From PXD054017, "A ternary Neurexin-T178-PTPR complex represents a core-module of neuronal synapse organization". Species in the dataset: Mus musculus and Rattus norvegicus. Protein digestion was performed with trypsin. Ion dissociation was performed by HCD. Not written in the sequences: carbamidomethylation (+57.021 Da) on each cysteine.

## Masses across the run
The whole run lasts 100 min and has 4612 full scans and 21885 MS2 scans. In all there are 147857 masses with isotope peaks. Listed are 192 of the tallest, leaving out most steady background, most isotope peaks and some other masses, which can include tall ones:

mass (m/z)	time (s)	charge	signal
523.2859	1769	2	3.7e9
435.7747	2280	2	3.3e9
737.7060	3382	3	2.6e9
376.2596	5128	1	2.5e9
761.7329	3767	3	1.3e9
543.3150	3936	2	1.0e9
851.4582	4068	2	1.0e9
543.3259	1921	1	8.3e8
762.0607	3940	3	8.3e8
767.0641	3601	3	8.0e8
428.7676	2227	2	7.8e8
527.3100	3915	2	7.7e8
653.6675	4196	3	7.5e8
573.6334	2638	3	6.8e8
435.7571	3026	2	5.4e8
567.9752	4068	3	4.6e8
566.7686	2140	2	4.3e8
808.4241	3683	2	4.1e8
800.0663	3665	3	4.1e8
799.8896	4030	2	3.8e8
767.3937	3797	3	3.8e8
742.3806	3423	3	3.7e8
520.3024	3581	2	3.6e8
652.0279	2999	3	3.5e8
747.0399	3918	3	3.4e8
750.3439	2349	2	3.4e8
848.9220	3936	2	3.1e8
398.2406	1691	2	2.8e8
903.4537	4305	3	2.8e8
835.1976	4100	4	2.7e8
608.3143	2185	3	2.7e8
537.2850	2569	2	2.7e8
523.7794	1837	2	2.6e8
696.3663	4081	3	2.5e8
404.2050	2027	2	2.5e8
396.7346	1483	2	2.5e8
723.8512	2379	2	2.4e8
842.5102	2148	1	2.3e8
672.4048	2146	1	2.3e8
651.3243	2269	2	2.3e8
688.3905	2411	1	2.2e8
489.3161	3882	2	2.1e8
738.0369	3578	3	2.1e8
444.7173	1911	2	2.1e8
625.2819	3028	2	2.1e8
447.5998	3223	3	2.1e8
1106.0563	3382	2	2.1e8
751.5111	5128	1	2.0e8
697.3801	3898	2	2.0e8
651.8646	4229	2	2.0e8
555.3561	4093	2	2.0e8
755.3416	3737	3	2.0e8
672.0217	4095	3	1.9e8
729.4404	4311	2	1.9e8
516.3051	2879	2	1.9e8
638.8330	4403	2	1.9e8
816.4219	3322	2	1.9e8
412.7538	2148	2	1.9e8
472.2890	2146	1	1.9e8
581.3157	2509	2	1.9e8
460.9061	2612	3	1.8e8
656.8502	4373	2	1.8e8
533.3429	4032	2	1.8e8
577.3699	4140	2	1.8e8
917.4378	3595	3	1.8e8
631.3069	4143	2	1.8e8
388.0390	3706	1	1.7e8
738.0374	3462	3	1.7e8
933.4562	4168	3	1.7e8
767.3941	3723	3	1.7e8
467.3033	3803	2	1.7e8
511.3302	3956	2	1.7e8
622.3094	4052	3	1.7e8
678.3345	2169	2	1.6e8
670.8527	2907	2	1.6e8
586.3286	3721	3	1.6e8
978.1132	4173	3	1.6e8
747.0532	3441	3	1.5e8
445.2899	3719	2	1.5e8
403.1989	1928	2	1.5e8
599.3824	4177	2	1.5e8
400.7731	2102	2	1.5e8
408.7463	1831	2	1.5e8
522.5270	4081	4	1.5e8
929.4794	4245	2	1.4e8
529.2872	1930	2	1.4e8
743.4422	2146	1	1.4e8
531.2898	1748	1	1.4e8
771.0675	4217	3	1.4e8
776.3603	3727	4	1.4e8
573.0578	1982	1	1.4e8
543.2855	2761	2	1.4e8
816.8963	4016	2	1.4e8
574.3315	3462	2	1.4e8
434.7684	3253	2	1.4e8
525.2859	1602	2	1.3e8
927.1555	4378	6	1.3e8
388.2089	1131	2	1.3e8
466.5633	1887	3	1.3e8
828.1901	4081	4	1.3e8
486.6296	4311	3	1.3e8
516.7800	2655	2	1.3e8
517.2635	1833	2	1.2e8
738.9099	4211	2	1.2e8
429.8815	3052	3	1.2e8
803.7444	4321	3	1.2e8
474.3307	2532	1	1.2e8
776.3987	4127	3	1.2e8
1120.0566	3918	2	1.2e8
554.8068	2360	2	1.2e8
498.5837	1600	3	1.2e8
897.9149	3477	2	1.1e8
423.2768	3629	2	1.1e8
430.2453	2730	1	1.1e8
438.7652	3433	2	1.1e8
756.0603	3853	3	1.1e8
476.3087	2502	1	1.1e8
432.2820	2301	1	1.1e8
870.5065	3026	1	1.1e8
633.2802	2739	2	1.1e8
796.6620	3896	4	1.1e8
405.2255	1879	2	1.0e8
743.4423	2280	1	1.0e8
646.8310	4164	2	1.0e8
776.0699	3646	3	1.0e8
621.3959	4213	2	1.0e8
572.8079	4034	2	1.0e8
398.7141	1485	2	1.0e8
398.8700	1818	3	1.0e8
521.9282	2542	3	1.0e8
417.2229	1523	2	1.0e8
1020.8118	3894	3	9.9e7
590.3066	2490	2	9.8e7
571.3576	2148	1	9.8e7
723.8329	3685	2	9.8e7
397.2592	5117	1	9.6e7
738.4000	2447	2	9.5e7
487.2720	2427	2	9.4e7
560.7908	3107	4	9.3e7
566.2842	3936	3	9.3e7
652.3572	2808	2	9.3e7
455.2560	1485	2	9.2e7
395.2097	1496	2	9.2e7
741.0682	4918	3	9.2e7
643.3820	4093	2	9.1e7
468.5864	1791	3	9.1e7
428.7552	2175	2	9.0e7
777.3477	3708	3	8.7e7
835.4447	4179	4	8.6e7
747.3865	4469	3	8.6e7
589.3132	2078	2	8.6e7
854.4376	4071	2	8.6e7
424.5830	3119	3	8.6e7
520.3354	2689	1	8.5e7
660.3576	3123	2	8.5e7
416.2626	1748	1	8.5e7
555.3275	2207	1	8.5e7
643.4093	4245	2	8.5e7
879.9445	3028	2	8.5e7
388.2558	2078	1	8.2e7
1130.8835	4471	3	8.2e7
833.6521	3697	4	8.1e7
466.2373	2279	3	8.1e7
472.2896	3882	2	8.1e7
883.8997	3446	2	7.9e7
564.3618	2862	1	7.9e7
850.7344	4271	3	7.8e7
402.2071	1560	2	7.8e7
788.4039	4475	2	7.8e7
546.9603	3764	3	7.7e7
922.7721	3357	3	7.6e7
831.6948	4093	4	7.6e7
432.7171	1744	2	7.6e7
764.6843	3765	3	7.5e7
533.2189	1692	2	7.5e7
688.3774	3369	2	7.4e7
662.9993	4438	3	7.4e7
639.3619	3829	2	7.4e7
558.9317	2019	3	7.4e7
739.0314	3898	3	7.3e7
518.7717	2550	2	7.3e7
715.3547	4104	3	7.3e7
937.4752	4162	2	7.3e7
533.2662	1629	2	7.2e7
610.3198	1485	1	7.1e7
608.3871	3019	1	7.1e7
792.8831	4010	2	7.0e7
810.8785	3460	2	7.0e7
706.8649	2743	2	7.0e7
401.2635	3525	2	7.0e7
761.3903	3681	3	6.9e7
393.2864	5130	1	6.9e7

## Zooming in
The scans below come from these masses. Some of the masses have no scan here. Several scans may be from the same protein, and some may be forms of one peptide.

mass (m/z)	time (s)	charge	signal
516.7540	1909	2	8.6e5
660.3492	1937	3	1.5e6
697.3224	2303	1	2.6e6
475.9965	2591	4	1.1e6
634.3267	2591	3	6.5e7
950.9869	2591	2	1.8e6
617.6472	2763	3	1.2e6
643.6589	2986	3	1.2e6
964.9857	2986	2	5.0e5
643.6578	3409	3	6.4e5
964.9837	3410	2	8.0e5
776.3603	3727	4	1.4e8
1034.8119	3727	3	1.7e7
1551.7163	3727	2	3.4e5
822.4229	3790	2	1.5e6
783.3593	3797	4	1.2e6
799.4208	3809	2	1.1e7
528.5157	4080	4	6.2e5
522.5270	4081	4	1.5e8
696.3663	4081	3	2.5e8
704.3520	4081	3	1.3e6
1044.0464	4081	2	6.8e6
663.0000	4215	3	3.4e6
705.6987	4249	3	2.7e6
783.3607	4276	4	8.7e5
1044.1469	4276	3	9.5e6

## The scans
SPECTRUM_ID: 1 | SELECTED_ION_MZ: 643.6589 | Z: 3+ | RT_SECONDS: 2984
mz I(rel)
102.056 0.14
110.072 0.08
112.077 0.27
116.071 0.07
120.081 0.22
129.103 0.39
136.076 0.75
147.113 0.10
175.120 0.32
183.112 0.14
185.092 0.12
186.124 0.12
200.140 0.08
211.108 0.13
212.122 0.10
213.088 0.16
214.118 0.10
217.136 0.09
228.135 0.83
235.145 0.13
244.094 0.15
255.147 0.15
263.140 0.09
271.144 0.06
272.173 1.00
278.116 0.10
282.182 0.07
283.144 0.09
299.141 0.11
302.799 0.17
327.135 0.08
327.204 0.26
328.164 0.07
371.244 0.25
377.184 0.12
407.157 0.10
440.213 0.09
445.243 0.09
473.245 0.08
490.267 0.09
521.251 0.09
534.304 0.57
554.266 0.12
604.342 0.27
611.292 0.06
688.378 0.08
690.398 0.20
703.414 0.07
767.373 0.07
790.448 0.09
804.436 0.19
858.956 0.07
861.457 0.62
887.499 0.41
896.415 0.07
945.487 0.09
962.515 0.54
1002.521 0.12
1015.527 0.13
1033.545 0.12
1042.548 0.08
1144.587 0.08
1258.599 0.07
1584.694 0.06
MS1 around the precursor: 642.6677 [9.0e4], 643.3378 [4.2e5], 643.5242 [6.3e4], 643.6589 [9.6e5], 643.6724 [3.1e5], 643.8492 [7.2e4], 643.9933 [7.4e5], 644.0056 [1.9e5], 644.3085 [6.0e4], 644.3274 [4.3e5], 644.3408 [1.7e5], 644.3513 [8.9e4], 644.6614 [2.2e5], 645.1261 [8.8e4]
Peak labels:
* 175.120 = y1 +R
* 272.173 = y2 +P
* 371.244 = y3 +V
* 186.124 = y3(2+)
* 534.304 = y4 +Y
* 690.398 = y5 +K[+27.9949]
* 804.436 = y6 +N
* 861.457 = y7 +G
* 962.515 = y8 +T
* 1033.545 = y9 +A
* 228.135 = b2 +IN
* 327.204 = b3 +V
* 490.267 = b4 +Y
* 767.373 = b6 +YN
* 896.415 = b7 +E
* 255.147 = y2-NH3
* 945.487 = y8-NH3
* 1015.527 = y9-H2O
* 1144.587 = y10-H2O
* 211.108 = b2-NH3
* 473.245 = b4-NH3
* 200.140 = a2
* 214.118 = int(NV)
* 235.145 = int(VY-CO)
* 244.094 = int(NE)
* 263.140 = int(VY)
* 278.116 = int(YN)
* 299.141 = int(YY-CO)
* 327.135 = int(YY)
* 328.164 = int(GNK[+27.9949])
* 377.184 = int(NVY)
* 407.157 = int(YNE)
* 102.056 = imm(E)
* 136.076 = imm(Y)
Possible peptides:
* INVYYNEATGNK[+27.9949]YVPR 90%
Protein: Tubulin beta-2B chain (Tubb2b, Q9CWF2, Mus musculus)

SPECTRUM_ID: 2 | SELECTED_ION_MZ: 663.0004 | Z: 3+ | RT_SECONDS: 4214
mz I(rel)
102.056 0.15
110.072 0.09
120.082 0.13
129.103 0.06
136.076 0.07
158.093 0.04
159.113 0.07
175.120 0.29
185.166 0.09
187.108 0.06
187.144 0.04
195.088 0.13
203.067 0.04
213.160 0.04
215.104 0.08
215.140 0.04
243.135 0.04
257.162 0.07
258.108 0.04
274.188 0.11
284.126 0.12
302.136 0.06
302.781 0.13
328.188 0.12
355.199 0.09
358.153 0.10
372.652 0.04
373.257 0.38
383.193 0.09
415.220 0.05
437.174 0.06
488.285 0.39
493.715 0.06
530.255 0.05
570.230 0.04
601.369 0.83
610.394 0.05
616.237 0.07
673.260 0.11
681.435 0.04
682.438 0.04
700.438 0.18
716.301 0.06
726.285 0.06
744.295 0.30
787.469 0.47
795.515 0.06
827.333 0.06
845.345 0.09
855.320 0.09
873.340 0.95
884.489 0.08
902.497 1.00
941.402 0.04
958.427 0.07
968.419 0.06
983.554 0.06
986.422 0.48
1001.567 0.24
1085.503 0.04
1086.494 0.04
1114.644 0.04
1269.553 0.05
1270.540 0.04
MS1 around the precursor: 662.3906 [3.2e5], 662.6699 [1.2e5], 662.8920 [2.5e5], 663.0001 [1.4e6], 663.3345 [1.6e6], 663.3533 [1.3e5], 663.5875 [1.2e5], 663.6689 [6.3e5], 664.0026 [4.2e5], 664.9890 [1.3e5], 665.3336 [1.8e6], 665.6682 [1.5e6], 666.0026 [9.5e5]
Peak labels:
* 175.120 = y1 +R
* 274.188 = y2 +V
* 373.257 = y3 +V
* 488.285 = y4 +D
* 601.369 = y5 +L
* 700.438 = y6 +V
* 787.469 = y7 +S
* 902.497 = y8 +D
* 1001.567 = y9 +V
* 1114.644 = y10 +L
* 195.088 = b2 +GH
* 358.153 = b3 +Y
* 616.237 = b5 +T[+27.9949]E
* 673.260 = b6 +G
* 744.295 = b7 +A
* 372.652 = b7(2+)
* 873.340 = b8 +E
* 437.174 = b8(2+)
* 986.422 = b9 +L
* 493.715 = b9(2+)
* 1085.503 = b10 +V
* 158.093 = y1-NH3
* 257.162 = y2-NH3
* 884.489 = y8-H2O
* 983.554 = y9-H2O
* 726.285 = b7-H2O
* 968.419 = b9-H2O
* 1269.553 = b12-H2O
* 716.301 = a7
* 845.345 = a8
* 958.427 = a9
* 159.113 = int(SV-CO)
* 185.166 = int(LV-CO)
* 187.108 = int(SV)
* 203.067 = int(DS)
* 213.160 = int(LV)
* 215.104 = int(VD)
* 215.140 = int(EL-CO)
* 243.135 = int(EL)
* 258.108 = int(EGA)
* 284.126 = int(VDS-H2O)
* 302.136 = int(VDS)
* 328.188 = int(LVD)
* 415.220 = int(LVDS)
* 102.056 = imm(E)
* 110.072 = imm(H)
* 136.076 = imm(Y)
Possible peptides:
* GHYT[+27.9949]EGAELVDSVLDVVR 85%
* another sequence or form 15%
Protein: Tubulin beta-2B chain (Tubb2b, Q9CWF2, Mus musculus) (or a close relative)

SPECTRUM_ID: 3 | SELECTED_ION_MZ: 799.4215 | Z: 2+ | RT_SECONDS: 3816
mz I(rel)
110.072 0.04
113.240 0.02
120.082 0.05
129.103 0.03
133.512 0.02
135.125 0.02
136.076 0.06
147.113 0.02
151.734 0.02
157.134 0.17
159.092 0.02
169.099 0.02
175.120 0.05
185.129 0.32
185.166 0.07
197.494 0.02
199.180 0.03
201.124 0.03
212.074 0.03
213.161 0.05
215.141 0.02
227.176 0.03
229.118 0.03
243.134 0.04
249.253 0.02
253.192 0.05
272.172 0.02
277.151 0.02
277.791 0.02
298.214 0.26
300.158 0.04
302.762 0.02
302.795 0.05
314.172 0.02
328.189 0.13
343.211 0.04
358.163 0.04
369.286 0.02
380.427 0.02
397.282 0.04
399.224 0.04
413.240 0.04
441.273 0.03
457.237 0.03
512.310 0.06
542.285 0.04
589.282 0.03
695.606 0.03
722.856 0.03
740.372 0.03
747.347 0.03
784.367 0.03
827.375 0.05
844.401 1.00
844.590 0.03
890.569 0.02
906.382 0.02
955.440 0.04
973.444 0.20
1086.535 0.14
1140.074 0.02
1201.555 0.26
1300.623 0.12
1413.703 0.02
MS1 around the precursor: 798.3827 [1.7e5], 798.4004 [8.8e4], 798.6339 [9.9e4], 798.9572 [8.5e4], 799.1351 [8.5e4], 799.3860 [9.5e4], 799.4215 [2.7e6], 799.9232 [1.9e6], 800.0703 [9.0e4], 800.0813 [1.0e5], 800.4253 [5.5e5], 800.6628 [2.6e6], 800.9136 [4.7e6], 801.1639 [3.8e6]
Peak labels:
* 175.120 = y1 +R
* 343.211 = y3 +S[-18.0106]V
* 589.282 = y5 +MD
* 747.347 = y7 +GT
* 844.401 = y8 +P
* 973.444 = y9 +E
* 1086.535 = y10 +L
* 1201.555 = y11 +D
* 1300.623 = y12 +V
* 1413.703 = y13 +L
* 185.129 = b2 +AI
* 298.214 = b3 +L
* 397.282 = b4 +V
* 512.310 = b5 +D
* 827.375 = y8-NH3
* 955.440 = y9-H2O
* 157.134 = a2
* 369.286 = a4
* 169.099 = int(S[-18.0106]V)
* 185.166 = int(LV-CO)
* 199.180 = int(IL-CO)
* 201.124 = int(DL-CO)
* 213.161 = int(LV)
* 215.141 = int(LE-CO)
* 227.176 = int(IL)
* 229.118 = int(DL)
* 243.134 = int(LE)
* 328.189 = int(LVD)
* 358.163 = int(DLE)
* 441.273 = int(ILVD)
Possible peptides:
* AILVDLEPGTMDS[-18.0106]VR 70%
* AILVDLEPGTMD[-18.0106]SVR 15%
* another sequence or form 15%
Positional isomers that this scan does not fully resolve.
Protein: Tubulin beta-2B chain (Tubb2b, Q9CWF2, Mus musculus) (or a close relative)

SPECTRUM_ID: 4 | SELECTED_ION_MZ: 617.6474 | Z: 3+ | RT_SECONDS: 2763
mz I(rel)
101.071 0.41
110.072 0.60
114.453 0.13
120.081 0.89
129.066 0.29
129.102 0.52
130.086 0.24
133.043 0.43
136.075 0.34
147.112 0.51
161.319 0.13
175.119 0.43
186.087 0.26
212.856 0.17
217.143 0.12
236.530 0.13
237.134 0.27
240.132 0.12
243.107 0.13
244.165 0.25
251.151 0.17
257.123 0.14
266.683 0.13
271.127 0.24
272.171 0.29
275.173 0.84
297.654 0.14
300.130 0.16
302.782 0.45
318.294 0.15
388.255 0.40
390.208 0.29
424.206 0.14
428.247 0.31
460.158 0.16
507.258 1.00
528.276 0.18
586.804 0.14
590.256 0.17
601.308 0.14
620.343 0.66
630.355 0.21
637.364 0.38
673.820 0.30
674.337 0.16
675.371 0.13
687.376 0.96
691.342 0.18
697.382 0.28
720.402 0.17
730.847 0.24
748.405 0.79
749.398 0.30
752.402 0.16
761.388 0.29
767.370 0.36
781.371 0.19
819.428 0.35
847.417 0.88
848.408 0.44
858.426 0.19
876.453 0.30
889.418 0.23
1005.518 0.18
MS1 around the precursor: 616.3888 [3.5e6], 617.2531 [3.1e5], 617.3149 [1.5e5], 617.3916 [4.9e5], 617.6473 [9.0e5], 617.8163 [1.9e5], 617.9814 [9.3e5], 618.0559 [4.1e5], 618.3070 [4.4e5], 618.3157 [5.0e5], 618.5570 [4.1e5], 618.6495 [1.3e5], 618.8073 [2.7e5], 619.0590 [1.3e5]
Peak labels:
* 147.112 = y1 +K
* 275.173 = y3 +GA
* 388.255 = y4 +I
* 630.355 = y6 +NQ
* 687.376 = y7 +G
* 847.417 = y8 +C
* 424.206 = y8(2+)
* 271.127 = b2 +[+27.9949]-EI
* 507.258 = b4 +VH
* 620.343 = b5 +I
* 748.405 = b6 +Q
* 819.428 = b7 +A
* 876.453 = b8 +G
* 129.102 = y1-H2O
* 130.086 = y1-NH3
* 720.402 = a6
* 257.123 = int(QAG)
* 300.130 = int(GNQ)
* 460.158 = int(QCGN)
* 101.071 = imm(Q)
* 110.072 = imm(H)
* 133.043 = imm(C(cam))
Possible peptides:
* [+27.9949]-EIVHIQAGQCGNQIGAK 45%
* [+27.9949]-EIVHLQAGQCGNQIGAK 45%
The sequence fits with Ile and with Leu.
Protein: Tubulin beta-2B chain (Tubb2b, Q9CWF2, Mus musculus) (or a close relative)

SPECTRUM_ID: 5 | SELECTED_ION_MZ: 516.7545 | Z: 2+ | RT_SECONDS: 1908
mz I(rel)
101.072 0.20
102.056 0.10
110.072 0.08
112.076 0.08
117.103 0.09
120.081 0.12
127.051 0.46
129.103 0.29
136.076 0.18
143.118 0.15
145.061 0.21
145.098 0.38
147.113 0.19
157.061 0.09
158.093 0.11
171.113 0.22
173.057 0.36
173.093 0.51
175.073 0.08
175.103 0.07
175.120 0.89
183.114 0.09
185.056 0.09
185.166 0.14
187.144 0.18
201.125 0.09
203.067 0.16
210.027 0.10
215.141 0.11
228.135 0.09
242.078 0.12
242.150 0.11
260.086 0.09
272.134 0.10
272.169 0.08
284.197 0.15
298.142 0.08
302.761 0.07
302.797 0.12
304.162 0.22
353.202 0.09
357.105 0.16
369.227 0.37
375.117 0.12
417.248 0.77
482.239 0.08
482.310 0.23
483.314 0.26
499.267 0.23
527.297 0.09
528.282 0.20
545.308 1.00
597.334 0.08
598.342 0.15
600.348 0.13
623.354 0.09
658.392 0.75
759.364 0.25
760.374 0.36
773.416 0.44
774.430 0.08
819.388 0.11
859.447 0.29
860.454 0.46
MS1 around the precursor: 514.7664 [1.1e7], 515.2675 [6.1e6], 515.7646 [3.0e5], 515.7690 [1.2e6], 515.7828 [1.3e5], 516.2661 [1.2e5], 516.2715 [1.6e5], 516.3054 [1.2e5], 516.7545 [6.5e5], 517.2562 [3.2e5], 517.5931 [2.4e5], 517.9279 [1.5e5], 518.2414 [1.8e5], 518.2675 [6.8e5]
Peak labels:
* 175.120 = y1 +R
* 304.162 = y2 +E
* 417.248 = y3 +L
* 545.308 = y4 +Q
* 658.392 = y5 +L
* 773.416 = y6 +D
* 860.454 = y7 +S
* 173.057 = b2 +GD
* 260.086 = b3 +S
* 375.117 = b4 +D
* 158.093 = y1-NH3
* 527.297 = y4-H2O
* 528.282 = y4-NH3
* 242.078 = b3-H2O
* 357.105 = b4-H2O
* 145.061 = a2
* 175.073 = int(DS-CO)
* 185.056 = int(DS-H2O)
* 203.067 = int(DS)
* 242.150 = int(LQ)
* 101.072 = imm(Q)
* 102.056 = imm(E)
Possible peptides:
* GDSDLQLER 99%
Protein: Tubulin beta-2B chain (Tubb2b, Q9CWF2, Mus musculus) (or a close relative)

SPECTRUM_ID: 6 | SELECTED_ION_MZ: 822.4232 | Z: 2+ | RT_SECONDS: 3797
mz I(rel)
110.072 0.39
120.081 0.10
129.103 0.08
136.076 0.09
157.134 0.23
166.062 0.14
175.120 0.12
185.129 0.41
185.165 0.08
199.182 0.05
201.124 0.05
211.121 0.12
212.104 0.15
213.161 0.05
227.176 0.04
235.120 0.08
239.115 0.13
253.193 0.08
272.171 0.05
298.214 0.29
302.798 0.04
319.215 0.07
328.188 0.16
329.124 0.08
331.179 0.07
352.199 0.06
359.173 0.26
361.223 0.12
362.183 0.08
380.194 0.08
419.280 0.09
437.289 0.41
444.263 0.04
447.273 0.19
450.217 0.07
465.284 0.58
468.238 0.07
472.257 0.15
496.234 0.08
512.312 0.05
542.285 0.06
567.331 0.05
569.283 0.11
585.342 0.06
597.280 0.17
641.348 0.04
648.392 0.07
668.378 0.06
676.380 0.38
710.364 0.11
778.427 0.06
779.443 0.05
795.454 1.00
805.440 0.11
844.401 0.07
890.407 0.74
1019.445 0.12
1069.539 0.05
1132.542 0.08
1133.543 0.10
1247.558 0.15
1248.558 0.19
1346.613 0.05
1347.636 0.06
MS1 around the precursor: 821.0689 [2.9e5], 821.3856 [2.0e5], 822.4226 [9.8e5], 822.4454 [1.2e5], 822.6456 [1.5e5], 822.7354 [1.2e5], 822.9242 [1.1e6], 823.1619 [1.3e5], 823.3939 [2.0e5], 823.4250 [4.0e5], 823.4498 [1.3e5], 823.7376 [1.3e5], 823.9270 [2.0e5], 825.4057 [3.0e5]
Peak labels:
* 175.120 = y1 +R
* 361.223 = y3 +SV
* 890.407 = y8
* 1019.445 = y9 +E
* 1132.542 = y10 +L
* 1247.558 = y11 +D
* 1346.613 = y12 +V
* 185.129 = b2 +AI
* 298.214 = b3 +L
* 512.312 = b5 +VD
* 157.134 = a2
* 328.188 = int(LVD)
* 1133.543 = y10 iso1
* 1248.558 = y11 iso1
Possible peptides:
* AILVDLEPGT[+27.9949]MDSVR 75%
* another sequence or form 25%
Protein: Tubulin beta-2B chain (Tubb2b, Q9CWF2, Mus musculus) (or a close relative), if the peptide is right

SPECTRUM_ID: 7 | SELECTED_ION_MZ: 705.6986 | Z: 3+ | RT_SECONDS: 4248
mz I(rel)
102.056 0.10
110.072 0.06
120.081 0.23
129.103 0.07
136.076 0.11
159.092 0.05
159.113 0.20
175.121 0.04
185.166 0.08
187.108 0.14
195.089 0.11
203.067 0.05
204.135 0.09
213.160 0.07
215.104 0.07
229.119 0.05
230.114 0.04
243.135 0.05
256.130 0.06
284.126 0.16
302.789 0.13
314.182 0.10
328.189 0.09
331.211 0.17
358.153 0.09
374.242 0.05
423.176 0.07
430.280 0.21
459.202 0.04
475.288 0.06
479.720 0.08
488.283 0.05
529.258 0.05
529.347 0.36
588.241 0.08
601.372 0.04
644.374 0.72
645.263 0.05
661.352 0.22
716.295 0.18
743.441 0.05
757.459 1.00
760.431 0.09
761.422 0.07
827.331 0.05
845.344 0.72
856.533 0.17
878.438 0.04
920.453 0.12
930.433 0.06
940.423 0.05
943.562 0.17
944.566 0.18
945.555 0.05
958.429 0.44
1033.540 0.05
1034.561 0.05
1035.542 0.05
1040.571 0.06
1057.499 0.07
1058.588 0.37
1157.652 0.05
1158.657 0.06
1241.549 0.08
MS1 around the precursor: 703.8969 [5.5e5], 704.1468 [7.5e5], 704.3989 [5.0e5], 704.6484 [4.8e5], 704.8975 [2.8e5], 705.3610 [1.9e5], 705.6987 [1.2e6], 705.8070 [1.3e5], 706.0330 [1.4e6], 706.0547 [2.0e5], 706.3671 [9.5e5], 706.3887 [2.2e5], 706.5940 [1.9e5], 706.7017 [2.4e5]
Peak labels: nothing assigned
Possible peptides: unassigned

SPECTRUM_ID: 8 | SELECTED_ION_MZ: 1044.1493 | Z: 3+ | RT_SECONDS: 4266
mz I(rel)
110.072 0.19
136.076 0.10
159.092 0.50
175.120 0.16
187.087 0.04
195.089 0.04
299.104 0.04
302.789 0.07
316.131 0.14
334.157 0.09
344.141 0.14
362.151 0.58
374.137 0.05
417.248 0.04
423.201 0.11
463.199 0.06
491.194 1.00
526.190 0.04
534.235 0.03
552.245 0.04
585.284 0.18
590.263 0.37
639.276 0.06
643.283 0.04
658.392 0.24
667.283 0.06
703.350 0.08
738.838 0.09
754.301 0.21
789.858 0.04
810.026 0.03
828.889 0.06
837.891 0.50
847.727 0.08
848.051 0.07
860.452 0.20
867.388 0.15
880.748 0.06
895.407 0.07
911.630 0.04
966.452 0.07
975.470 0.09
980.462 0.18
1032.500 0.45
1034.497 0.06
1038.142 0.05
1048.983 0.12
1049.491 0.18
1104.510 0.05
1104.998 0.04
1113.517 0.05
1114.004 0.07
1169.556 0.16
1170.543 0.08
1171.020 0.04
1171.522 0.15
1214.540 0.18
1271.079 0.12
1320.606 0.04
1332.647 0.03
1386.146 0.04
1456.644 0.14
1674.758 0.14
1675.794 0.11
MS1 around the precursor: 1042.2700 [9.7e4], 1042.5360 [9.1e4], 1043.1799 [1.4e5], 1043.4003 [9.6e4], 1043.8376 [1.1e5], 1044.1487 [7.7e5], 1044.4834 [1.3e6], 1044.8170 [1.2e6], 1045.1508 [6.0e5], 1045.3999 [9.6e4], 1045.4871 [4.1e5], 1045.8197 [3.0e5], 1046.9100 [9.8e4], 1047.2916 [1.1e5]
Compared with scan 5, the neutral mass is about 2097.93 Da heavier. The peaks in common include that scan's y1, y3, y5 and y7.
Peak labels:
* 175.120 = y1 +R
* 417.248 = y3 +LE
* 658.392 = y5 +LQ
* 860.452 = y7 +SD
* 975.470 = y8 +D
* 1032.500 = y9 +G
* 1169.556 = y10 +H
* 585.284 = y10(2+)
* 738.838 = y13(2+) +GSY
* 1674.758 = y15 +PT
* 837.891 = y15(2+)
* 895.407 = y16(2+) +D
* 980.462 = y18(2+) +GI
* 1048.983 = y19(2+) +H
* 1113.517 = y20(2+) +E
* 1171.020 = y21(2+) +D
* 1214.540 = y22(2+) +S
* 1271.079 = y23(2+) +I
* 1320.606 = y24(2+) +V
* 880.748 = y24(3+)
* 362.151 = b2 +[+27.9949]-FW
* 491.194 = b3 +E
* 590.263 = b4 +V
* 703.350 = b5 +I
* 1171.522 = b9
* 1456.644 = b12 +GID
* 828.889 = y15-H2O(2+)
* 1104.510 = y20-H2O(2+)
* 1104.998 = y20-NH3(2+)
* 344.141 = b2-H2O
* 334.157 = a2
* 463.199 = a3
* 1038.142 = p-H2O(3+)
* 195.089 = int(HG)
* 316.131 = int(WE)
* 423.201 = int(HGID)
* 643.283 = int(PTGSYH)
* 110.072 = imm(H)
* 136.076 = imm(Y)
* 159.092 = imm(W)
* 1049.491 = y19(2+) iso1
Possible peptides:
* [+27.9949]-FWEVISDEHGIDPTGSYHGDSDLQLER 85%
* another sequence or form 15%
Protein: Tubulin beta-2B chain (Tubb2b, Q9CWF2, Mus musculus) (or a close relative)

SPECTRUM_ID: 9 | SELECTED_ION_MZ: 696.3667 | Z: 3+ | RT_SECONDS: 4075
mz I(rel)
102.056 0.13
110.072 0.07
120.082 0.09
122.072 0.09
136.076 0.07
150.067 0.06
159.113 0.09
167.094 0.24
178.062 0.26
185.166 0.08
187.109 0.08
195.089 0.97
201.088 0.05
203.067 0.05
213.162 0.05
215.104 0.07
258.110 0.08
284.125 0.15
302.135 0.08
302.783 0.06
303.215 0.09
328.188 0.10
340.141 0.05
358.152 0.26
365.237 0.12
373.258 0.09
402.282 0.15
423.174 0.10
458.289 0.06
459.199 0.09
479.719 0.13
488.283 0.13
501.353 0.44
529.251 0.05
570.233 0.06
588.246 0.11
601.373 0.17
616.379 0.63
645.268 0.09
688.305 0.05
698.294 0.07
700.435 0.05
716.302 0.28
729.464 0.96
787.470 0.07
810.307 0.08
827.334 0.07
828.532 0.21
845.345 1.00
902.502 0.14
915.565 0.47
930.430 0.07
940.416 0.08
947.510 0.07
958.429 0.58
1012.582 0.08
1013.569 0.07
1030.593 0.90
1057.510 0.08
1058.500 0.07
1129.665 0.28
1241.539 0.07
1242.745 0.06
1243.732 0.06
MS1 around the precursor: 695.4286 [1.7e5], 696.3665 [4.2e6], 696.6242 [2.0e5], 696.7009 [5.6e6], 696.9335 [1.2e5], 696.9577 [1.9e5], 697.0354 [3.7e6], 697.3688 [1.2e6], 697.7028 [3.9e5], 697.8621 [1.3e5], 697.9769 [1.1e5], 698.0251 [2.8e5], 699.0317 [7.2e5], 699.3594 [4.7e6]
Peak labels:
* 303.215 = y2 +RK
* 402.282 = y3 +V
* 501.353 = y4 +V
* 616.379 = y5 +D
* 729.464 = y6 +L
* 365.237 = y6(2+)
* 828.532 = y7 +V
* 915.565 = y8 +S
* 458.289 = y8(2+)
* 1030.593 = y9 +D
* 1129.665 = y10 +V
* 1242.745 = y11 +L
* 195.089 = b2 +GH
* 358.152 = b3 +Y
* 459.199 = b4 +T
* 588.246 = b5 +E
* 645.268 = b6 +G
* 716.302 = b7 +A
* 845.345 = b8 +E
* 423.174 = b8(2+)
* 958.429 = b9 +L
* 479.719 = b9(2+)
* 529.251 = b10(2+) +V
* 1012.582 = y9-H2O
* 1013.569 = y9-NH3
* 340.141 = b3-H2O
* 570.233 = b5-H2O
* 698.294 = b7-H2O
* 827.334 = b8-H2O
* 940.416 = b9-H2O
* 1241.539 = b12-H2O
* 167.094 = a2
* 688.305 = a7
* 930.430 = a9
* 159.113 = int(SV-CO)
* 185.166 = int(LV-CO)
* 187.109 = int(SV)
* 201.088 = int(AE)
* 203.067 = int(DS)
* 213.162 = int(LV)
* 215.104 = int(VD)
* 258.110 = int(EGA)
* 284.125 = int(VDS-H2O)
* 302.135 = int(VDS)
* 328.188 = int(LVD)
* 102.056 = imm(E)
* 110.072 = imm(H)
* 136.076 = imm(Y)
Possible peptides:
* GHYTEGAELVDSVLDVVRK 99%
Protein: Tubulin beta-2B chain (Tubb2b, Q9CWF2, Mus musculus) (or a close relative)

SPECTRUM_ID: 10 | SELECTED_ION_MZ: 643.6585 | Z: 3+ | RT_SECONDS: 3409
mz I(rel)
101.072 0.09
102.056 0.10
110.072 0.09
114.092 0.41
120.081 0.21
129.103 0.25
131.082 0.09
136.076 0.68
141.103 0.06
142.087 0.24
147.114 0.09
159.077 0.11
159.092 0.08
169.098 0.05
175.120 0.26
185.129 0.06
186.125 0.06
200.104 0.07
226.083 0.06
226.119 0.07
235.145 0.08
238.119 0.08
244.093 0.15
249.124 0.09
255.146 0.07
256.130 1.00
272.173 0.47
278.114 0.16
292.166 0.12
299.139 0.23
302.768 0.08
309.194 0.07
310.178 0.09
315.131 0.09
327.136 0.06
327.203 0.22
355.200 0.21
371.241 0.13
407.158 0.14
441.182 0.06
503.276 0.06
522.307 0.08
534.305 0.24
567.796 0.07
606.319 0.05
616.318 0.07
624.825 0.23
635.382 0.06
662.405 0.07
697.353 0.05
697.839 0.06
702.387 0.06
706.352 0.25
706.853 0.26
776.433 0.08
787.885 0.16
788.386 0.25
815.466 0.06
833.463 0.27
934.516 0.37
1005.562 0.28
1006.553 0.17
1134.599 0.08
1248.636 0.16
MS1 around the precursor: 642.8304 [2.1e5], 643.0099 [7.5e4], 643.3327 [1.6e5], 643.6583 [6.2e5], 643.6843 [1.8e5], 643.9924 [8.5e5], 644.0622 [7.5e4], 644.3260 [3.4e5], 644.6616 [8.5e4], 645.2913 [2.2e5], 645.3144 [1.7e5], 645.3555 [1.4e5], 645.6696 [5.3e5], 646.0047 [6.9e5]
The same precursor as scan 1, but 7 min later. A modification may sit on another residue here, which would move the fragments between the two sites. Recurring here: that scan's y1, y2, y3, y3(2+) and y4.
Peak labels:
* 175.120 = y1 +R
* 272.173 = y2 +P
* 371.241 = y3 +V
* 186.125 = y3(2+)
* 534.305 = y4 +Y
* 662.405 = y5 +K
* 776.433 = y6 +N
* 833.463 = y7 +G
* 934.516 = y8 +T
* 1005.562 = y9 +A
* 503.276 = y9(2+)
* 1134.599 = y10 +E
* 567.796 = y10(2+)
* 1248.636 = y11 +N
* 624.825 = y11(2+)
* 706.352 = y12(2+) +Y
* 787.885 = y13(2+) +Y
* 142.087 = b1 +[+27.9949]-I
* 256.130 = b2 +N
* 355.200 = b3 +V
* 255.146 = y2-NH3
* 616.318 = y11-NH3(2+)
* 697.353 = y12-H2O(2+)
* 697.839 = y12-NH3(2+)
* 238.119 = b2-H2O
* 114.092 = a1
* 327.203 = a3
* 131.082 = int(TG-CO)
* 159.077 = int(TG)
* 226.083 = int(NE-H2O)
* 244.093 = int(NE)
* 278.114 = int(YN)
* 292.166 = int(KY)
* 299.139 = int(YY-CO)
* 315.131 = int(NEA)
* 327.136 = int(YY)
* 407.158 = int(YNE)
* 441.182 = int(YYN)
* 102.056 = imm(E)
* 136.076 = imm(Y)
* 706.853 = y12(2+) iso1
* 788.386 = y13(2+) iso1
Possible peptides:
* [+27.9949]-INVYYNEATGNKYVPR 85%
* another sequence or form 15%
Protein: Tubulin beta-2B chain (Tubb2b, Q9CWF2, Mus musculus)

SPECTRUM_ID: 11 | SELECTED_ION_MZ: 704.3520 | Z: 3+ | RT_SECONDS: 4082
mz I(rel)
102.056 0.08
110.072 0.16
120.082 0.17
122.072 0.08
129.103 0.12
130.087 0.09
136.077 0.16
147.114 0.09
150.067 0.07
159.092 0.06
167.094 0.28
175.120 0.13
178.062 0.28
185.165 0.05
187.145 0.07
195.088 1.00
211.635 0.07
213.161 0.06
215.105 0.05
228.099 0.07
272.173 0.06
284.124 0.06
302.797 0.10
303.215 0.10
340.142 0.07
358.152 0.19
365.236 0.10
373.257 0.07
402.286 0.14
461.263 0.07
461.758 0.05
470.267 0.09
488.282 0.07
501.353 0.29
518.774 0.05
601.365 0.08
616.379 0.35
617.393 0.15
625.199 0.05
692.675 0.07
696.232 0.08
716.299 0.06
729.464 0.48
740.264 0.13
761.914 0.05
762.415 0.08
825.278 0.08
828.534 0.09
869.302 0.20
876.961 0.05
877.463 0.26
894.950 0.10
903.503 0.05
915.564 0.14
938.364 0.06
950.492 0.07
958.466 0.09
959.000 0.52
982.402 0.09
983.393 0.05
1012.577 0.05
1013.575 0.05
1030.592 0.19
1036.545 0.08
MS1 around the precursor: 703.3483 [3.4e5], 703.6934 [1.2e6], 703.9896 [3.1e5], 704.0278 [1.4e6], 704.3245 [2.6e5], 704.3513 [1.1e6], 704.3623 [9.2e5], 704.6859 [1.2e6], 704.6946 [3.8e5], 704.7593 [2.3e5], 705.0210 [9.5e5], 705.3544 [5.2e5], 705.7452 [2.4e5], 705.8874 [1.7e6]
Compared with scan 9, the neutral mass is about 23.96 Da heavier. The peaks in common include that scan's y3, y4, y5, y6, y6(2+), y7, y8 and y9. Shifted by that mass: that scan's b8 to 869.302.
Peak labels:
* 147.114 = y1 +K
* 303.215 = y2 +R
* 402.286 = y3 +V
* 501.353 = y4 +V
* 616.379 = y5 +D
* 729.464 = y6 +L
* 365.236 = y6(2+)
* 828.534 = y7 +V
* 915.564 = y8 +S
* 1030.592 = y9 +D
* 762.415 = y14(2+)
* 195.088 = b2 +GH
* 358.152 = b3 +Y
* 716.299 = b7
* 869.302 = b8 +E[+23.9581]
* 129.103 = y1-H2O
* 130.087 = y1-NH3
* 1012.577 = y9-H2O
* 1013.575 = y9-NH3
* 340.142 = b3-H2O
* 167.094 = a2
* 185.165 = int(LV-CO)
* 213.161 = int(LV)
* 215.105 = int(VD)
* 102.056 = imm(E)
* 110.072 = imm(H)
* 136.077 = imm(Y)
Possible peptides:
* GHYTEGAELVDSVLDVVRK with an aluminium ion in place of three protons (+23.958 Da); the site is not settled 90%
Protein: Tubulin beta-2B chain (Tubb2b, Q9CWF2, Mus musculus) (or a close relative)

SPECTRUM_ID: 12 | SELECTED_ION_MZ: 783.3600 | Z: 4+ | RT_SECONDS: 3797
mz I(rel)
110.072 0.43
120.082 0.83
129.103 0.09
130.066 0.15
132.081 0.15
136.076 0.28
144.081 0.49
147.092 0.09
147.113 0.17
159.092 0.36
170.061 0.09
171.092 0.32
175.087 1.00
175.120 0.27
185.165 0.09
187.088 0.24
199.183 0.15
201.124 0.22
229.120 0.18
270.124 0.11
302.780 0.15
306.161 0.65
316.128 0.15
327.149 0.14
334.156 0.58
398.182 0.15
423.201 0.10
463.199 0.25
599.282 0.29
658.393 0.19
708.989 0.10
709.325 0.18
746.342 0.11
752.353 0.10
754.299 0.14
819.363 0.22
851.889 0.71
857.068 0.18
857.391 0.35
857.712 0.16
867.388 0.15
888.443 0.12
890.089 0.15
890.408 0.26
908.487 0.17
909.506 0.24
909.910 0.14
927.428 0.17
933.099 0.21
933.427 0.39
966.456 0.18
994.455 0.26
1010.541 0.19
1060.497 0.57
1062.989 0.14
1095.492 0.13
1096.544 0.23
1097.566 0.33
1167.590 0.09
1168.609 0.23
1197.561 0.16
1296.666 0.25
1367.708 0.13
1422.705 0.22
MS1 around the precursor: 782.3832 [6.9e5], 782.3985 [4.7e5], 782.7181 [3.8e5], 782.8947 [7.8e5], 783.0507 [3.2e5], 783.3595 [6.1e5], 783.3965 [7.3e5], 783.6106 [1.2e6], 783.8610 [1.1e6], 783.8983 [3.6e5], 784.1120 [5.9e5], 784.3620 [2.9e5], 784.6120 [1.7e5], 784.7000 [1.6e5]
Peak labels:
* 175.120 = y1 +R
* 658.393 = y5
* 888.443 = y7 +S[+27.9949]D
* 1060.497 = y9 +GD
* 1197.561 = y10 +H
* 599.282 = y10(2+)
* 851.889 = y15(2+)
* 994.455 = y18(2+) +GID
* 1062.989 = y19(2+) +H
* 708.989 = y19(3+)
* 819.363 = y22(3+) +SDE
* 857.068 = y23(3+) +I
* 890.089 = y24(3+) +V
* 933.099 = y25(3+) +E
* 334.156 = b2 +FW
* 463.199 = b3 +E
* 306.161 = a2
* 201.124 = int(IS)
* 229.120 = int(EV)
* 423.201 = int(HGID)
* 110.072 = imm(H)
* 120.082 = imm(F)
* 136.076 = imm(Y)
* 159.092 = imm(W)
* 709.325 = y19(3+) iso1
* 933.427 = y25(3+) iso1
Possible peptides:
* FWEVISDEHGIDPTGSYHGDS[+27.9949]DLQLER 40%
* another sequence or form 60%
Protein: Tubulin beta-2B chain (Tubb2b, Q9CWF2, Mus musculus) (or a close relative), if the peptide is right

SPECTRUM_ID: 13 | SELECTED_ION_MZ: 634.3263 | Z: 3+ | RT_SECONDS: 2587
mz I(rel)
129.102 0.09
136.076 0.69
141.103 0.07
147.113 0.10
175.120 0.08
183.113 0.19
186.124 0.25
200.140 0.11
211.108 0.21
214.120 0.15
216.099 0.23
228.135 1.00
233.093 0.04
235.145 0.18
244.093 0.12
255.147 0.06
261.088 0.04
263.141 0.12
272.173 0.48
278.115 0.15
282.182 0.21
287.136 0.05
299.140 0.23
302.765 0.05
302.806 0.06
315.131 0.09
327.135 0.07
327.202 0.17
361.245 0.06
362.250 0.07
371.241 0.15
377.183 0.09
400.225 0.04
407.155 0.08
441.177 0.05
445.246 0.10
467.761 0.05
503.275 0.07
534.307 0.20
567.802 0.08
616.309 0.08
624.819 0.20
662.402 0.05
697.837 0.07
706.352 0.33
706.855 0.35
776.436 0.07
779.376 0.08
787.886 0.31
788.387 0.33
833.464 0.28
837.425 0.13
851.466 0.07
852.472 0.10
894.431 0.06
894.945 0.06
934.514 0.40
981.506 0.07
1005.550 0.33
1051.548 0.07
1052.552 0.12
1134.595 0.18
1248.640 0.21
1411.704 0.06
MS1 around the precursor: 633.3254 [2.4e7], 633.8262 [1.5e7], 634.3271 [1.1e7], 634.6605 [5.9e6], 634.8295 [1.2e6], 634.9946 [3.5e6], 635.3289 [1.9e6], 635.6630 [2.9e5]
Relative to scan 10, the neutral mass is about 28.00 Da lighter. Recurring here: scan 10's y9, y9(2+), y10, y10(2+), y11, y11(2+), y12(2+) and y13(2+). Moved by the same mass: that scan's b2 to 228.135, b3 to 327.202.
Peak labels:
* 175.120 = y1 +R
* 272.173 = y2 +P
* 371.241 = y3 +V
* 186.124 = y3(2+)
* 534.307 = y4 +Y
* 662.402 = y5 +K
* 776.436 = y6 +N
* 833.464 = y7 +G
* 934.514 = y8 +T
* 467.761 = y8(2+)
* 1005.550 = y9 +A
* 503.275 = y9(2+)
* 1134.595 = y10 +E
* 567.802 = y10(2+)
* 1248.640 = y11 +N
* 624.819 = y11(2+)
* 1411.704 = y12 +Y
* 706.352 = y12(2+)
* 787.886 = y13(2+) +Y
* 837.425 = y14(2+) +V
* 894.431 = y15(2+) +N
* 228.135 = b2 +IN
* 327.202 = b3 +V
* 255.147 = y2-NH3
* 616.309 = y11-NH3(2+)
* 697.837 = y12-NH3(2+)
* 779.376 = y13-NH3(2+)
* 211.108 = b2-NH3
* 200.140 = a2
* 214.120 = int(NV)
* 216.099 = int(NE-CO)
* 235.145 = int(VY-CO)
* 244.093 = int(NE)
* 263.141 = int(VY)
* 278.115 = int(YN)
* 299.140 = int(YY-CO)
* 315.131 = int(NEA)
* 327.135 = int(YY)
* 377.183 = int(NVY)
* 407.155 = int(YNE)
* 441.177 = int(YYN)
* 136.076 = imm(Y)
* 706.855 = y12(2+) iso1
* 788.387 = y13(2+) iso1
Possible peptides:
* INVYYNEATGNKYVPR 99%
Protein: Tubulin beta-2B chain (Tubb2b, Q9CWF2, Mus musculus)

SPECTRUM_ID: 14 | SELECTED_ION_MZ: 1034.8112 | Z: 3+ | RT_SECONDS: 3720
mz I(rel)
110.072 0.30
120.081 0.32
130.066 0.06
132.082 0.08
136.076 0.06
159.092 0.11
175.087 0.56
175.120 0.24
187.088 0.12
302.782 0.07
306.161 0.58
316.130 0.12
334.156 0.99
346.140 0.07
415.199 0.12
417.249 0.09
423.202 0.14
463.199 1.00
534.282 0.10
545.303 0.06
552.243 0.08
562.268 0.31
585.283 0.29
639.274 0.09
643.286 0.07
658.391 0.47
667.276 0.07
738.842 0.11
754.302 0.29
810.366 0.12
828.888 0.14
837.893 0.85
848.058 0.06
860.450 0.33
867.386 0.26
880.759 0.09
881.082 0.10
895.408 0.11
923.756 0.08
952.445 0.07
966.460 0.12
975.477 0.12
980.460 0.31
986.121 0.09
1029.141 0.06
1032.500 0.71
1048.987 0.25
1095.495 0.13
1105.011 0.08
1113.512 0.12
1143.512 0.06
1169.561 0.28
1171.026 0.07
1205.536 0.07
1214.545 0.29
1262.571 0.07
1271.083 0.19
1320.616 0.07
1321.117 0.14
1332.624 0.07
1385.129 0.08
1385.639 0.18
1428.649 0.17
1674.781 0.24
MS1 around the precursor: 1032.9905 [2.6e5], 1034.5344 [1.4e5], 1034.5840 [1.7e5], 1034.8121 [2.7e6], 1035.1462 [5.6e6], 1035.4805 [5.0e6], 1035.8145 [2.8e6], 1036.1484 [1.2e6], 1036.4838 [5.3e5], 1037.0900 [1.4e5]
Relative to scan 8, this peptide measures about 28.01 Da lighter. Shared peaks include that scan's y16(2+), y18(2+), y19(2+), y20(2+), y21(2+), y22(2+), y23(2+) and y24(2+). Moved by the same mass: scan 8's b9 to 1143.512, b12 to 1428.649.
Peak labels:
* 175.120 = y1 +R
* 417.249 = y3 +LE
* 545.303 = y4 +Q
* 658.391 = y5 +L
* 860.450 = y7 +SD
* 975.477 = y8 +D
* 1032.500 = y9 +G
* 1169.561 = y10 +H
* 585.283 = y10(2+)
* 1332.624 = y11 +Y
* 738.842 = y13(2+) +GS
* 1674.781 = y15 +PT
* 837.893 = y15(2+)
* 895.408 = y16(2+) +D
* 980.460 = y18(2+) +GI
* 1048.987 = y19(2+) +H
* 1113.512 = y20(2+) +E
* 1171.026 = y21(2+) +D
* 1214.545 = y22(2+) +S
* 1271.083 = y23(2+) +I
* 1320.616 = y24(2+) +V
* 1385.129 = y25(2+) +E
* 923.756 = y25(3+)
* 334.156 = b2 +FW
* 463.199 = b3 +E
* 562.268 = b4 +V
* 1143.512 = b9
* 1428.649 = b12 +GID
* 828.888 = y15-H2O(2+)
* 1205.536 = y22-H2O(2+)
* 1262.571 = y23-NH3(2+)
* 306.161 = a2
* 1029.141 = p-NH3(3+)
* 316.130 = int(WE)
* 415.199 = int(WEV)
* 423.202 = int(HGID)
* 643.286 = int(PTGSYH)
* 110.072 = imm(H)
* 120.081 = imm(F)
* 136.076 = imm(Y)
* 159.092 = imm(W)
* 1321.117 = y24(2+) iso1
* 1385.639 = y25(2+) iso1
Possible peptides:
* FWEVISDEHGIDPTGSYHGDSDLQLER 99%
Protein: Tubulin beta-2B chain (Tubb2b, Q9CWF2, Mus musculus) (or a close relative)

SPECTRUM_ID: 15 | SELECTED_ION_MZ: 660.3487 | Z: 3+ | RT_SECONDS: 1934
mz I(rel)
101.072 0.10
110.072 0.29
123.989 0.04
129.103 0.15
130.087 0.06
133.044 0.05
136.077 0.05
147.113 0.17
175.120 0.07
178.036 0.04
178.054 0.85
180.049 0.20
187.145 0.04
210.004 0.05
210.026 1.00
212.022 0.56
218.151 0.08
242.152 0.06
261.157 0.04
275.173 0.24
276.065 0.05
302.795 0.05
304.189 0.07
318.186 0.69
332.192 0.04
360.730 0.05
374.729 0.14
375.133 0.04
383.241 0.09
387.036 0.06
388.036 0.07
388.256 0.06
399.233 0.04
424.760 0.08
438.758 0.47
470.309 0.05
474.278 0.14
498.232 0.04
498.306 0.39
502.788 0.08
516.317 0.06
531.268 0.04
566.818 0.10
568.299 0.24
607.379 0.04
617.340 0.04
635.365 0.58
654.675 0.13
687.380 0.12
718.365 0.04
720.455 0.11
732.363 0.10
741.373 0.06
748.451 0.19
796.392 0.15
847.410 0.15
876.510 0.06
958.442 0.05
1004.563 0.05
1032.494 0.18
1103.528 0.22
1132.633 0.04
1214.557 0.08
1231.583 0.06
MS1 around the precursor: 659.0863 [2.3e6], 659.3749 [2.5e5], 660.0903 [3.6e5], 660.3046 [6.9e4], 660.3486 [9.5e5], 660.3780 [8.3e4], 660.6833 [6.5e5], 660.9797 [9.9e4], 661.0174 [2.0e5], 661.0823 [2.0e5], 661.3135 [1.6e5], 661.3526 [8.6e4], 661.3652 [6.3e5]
Peak labels:
* 147.113 = y1 +K
* 218.151 = y2 +A
* 275.173 = y3 +G
* 388.256 = y4 +I
* 516.317 = y5 +Q
* 687.380 = y7 +GN
* 847.410 = y8 +C
* 1032.494 = y10 +GQ
* 1103.528 = y11 +A
* 1231.583 = y12 +Q
* 741.373 = y14(2+) +HI
* 399.233 = b3 +REI
* 498.306 = b4 +V
* 635.365 = b5 +H
* 318.186 = b5(2+)
* 748.451 = b6 +I
* 374.729 = b6(2+)
* 876.510 = b7 +Q
* 438.758 = b7(2+)
* 474.278 = b8(2+) +A
* 1004.563 = b9 +G
* 502.788 = b9(2+)
* 1132.633 = b10 +Q
* 566.818 = b10(2+)
* 732.363 = b13(2+) +CGN
* 796.392 = b14(2+) +Q
* 129.103 = y1-H2O
* 130.087 = y1-NH3
* 958.442 = y9-NH3
* 1214.557 = y12-NH3
* 470.309 = a4
* 720.455 = a6
* 654.675 = p-NH3(3+)
* 242.152 = int(IQ)
* 101.072 = imm(Q)
* 110.072 = imm(H)
* 133.044 = imm(C(cam))
Possible peptides:
* REIVHIQAGQCGNQIGAK 50%
* REIVHLQAGQCGNQIGAK 50%
The sequence fits with Ile and with Leu.
Protein: Tubulin beta-2B chain (Tubb2b, Q9CWF2, Mus musculus) (or a close relative)

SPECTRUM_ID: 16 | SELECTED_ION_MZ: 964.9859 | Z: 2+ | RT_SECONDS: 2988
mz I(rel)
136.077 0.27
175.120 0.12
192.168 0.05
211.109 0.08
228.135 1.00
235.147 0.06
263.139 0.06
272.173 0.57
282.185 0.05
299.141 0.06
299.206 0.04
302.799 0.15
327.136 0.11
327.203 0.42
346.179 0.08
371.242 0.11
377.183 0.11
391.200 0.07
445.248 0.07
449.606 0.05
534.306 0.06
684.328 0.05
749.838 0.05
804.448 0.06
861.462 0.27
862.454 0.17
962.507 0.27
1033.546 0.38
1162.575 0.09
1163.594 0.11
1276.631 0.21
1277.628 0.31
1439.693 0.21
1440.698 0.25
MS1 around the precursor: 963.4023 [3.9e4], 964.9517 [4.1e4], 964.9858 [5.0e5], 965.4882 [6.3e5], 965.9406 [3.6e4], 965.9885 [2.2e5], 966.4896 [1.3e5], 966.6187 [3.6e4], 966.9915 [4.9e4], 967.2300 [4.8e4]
The same neutral mass as scan 1, at another charge and at about the same time. The peaks in common include scan 1's y1, y2, y3, y4, y6, y7, y8 and y9.
Peak labels:
* 175.120 = y1 +R
* 272.173 = y2 +P
* 371.242 = y3 +V
* 534.306 = y4 +Y
* 804.448 = y6 +NK[+27.9949]
* 861.462 = y7 +G
* 962.507 = y8 +T
* 1033.546 = y9 +A
* 1276.631 = y11 +NE
* 1439.693 = y12 +Y
* 228.135 = b2 +IN
* 327.203 = b3 +V
* 211.109 = b2-NH3
* 299.206 = a3
* 235.147 = int(VY-CO)
* 263.139 = int(VY)
* 299.141 = int(YY-CO)
* 327.136 = int(YY)
* 377.183 = int(NVY)
* 136.077 = imm(Y)
* 1277.628 = y11 iso1
* 1440.698 = y12 iso1
Possible peptides:
* INVYYNEATGNK[+27.9949]YVPR 90%
Protein: Tubulin beta-2B chain (Tubb2b, Q9CWF2, Mus musculus)

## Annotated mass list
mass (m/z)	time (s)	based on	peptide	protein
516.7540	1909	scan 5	GDSDLQLER	Tubb2b (or a close relative)
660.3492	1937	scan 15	REIVHIQAGQCGNQIGAK (I or L uncertain)	Tubb2b (or a close relative)
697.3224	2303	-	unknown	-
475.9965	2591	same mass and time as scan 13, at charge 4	INVYYNEATGNKYVPR	Tubb2b
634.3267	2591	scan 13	INVYYNEATGNKYVPR	Tubb2b
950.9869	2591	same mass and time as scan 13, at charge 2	INVYYNEATGNKYVPR	Tubb2b
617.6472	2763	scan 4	[+27.9949]-EIVHIQAGQCGNQIGAK (I or L uncertain)	Tubb2b (or a close relative)
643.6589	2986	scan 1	INVYYNEATGNK[+27.9949]YVPR	Tubb2b
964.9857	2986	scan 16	INVYYNEATGNK[+27.9949]YVPR	Tubb2b
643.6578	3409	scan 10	[+27.9949]-INVYYNEATGNKYVPR	Tubb2b
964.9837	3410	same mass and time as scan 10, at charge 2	[+27.9949]-INVYYNEATGNKYVPR	Tubb2b
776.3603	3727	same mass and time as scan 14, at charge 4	FWEVISDEHGIDPTGSYHGDSDLQLER	Tubb2b (or a close relative)
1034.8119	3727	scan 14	FWEVISDEHGIDPTGSYHGDSDLQLER	Tubb2b (or a close relative)
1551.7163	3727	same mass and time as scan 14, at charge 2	FWEVISDEHGIDPTGSYHGDSDLQLER	Tubb2b (or a close relative)
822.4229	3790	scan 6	AILVDLEPGT[+27.9949]MDSVR (uncertain)	Tubb2b (or a close relative), if the peptide is right
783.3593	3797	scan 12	FWEVISDEHGIDPTGSYHGDS[+27.9949]DLQLER (only a guess)	Tubb2b (or a close relative), if the peptide is right
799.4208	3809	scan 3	AILVDLEPGTMDS[-18.0106]VR (site uncertain)	Tubb2b (or a close relative)
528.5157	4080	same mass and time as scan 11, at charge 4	GHYTEGAELVDSVLDVVRK with an aluminium ion in place of three protons (+23.958 Da); the site is not settled	Tubb2b (or a close relative)
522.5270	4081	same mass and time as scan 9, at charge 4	GHYTEGAELVDSVLDVVRK	Tubb2b (or a close relative)
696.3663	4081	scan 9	GHYTEGAELVDSVLDVVRK	Tubb2b (or a close relative)
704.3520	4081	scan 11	GHYTEGAELVDSVLDVVRK plus an aluminium ion in place of three protons (+23.958 Da), site not determined	Tubb2b (or a close relative)
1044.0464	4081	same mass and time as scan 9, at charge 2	GHYTEGAELVDSVLDVVRK	Tubb2b (or a close relative)
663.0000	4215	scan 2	GHYT[+27.9949]EGAELVDSVLDVVR	Tubb2b (or a close relative)
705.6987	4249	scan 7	unknown	-
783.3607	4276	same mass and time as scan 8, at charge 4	[+27.9949]-FWEVISDEHGIDPTGSYHGDSDLQLER	Tubb2b (or a close relative)
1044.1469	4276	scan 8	[+27.9949]-FWEVISDEHGIDPTGSYHGDSDLQLER	Tubb2b (or a close relative)

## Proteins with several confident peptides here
- Scans 1, 2, 3, 4, 5, 8, 9, 10, 11, 13, 14, 15 and 16: 8 peptides of Tubulin beta-2B chain (Tubb2b, Q9CWF2, Mus musculus). These scans cover residues 2-77 and 104-122 of its 445 residues. 7 of the peptides could also come from a close relative. Scans 6 and 12 may belong here too.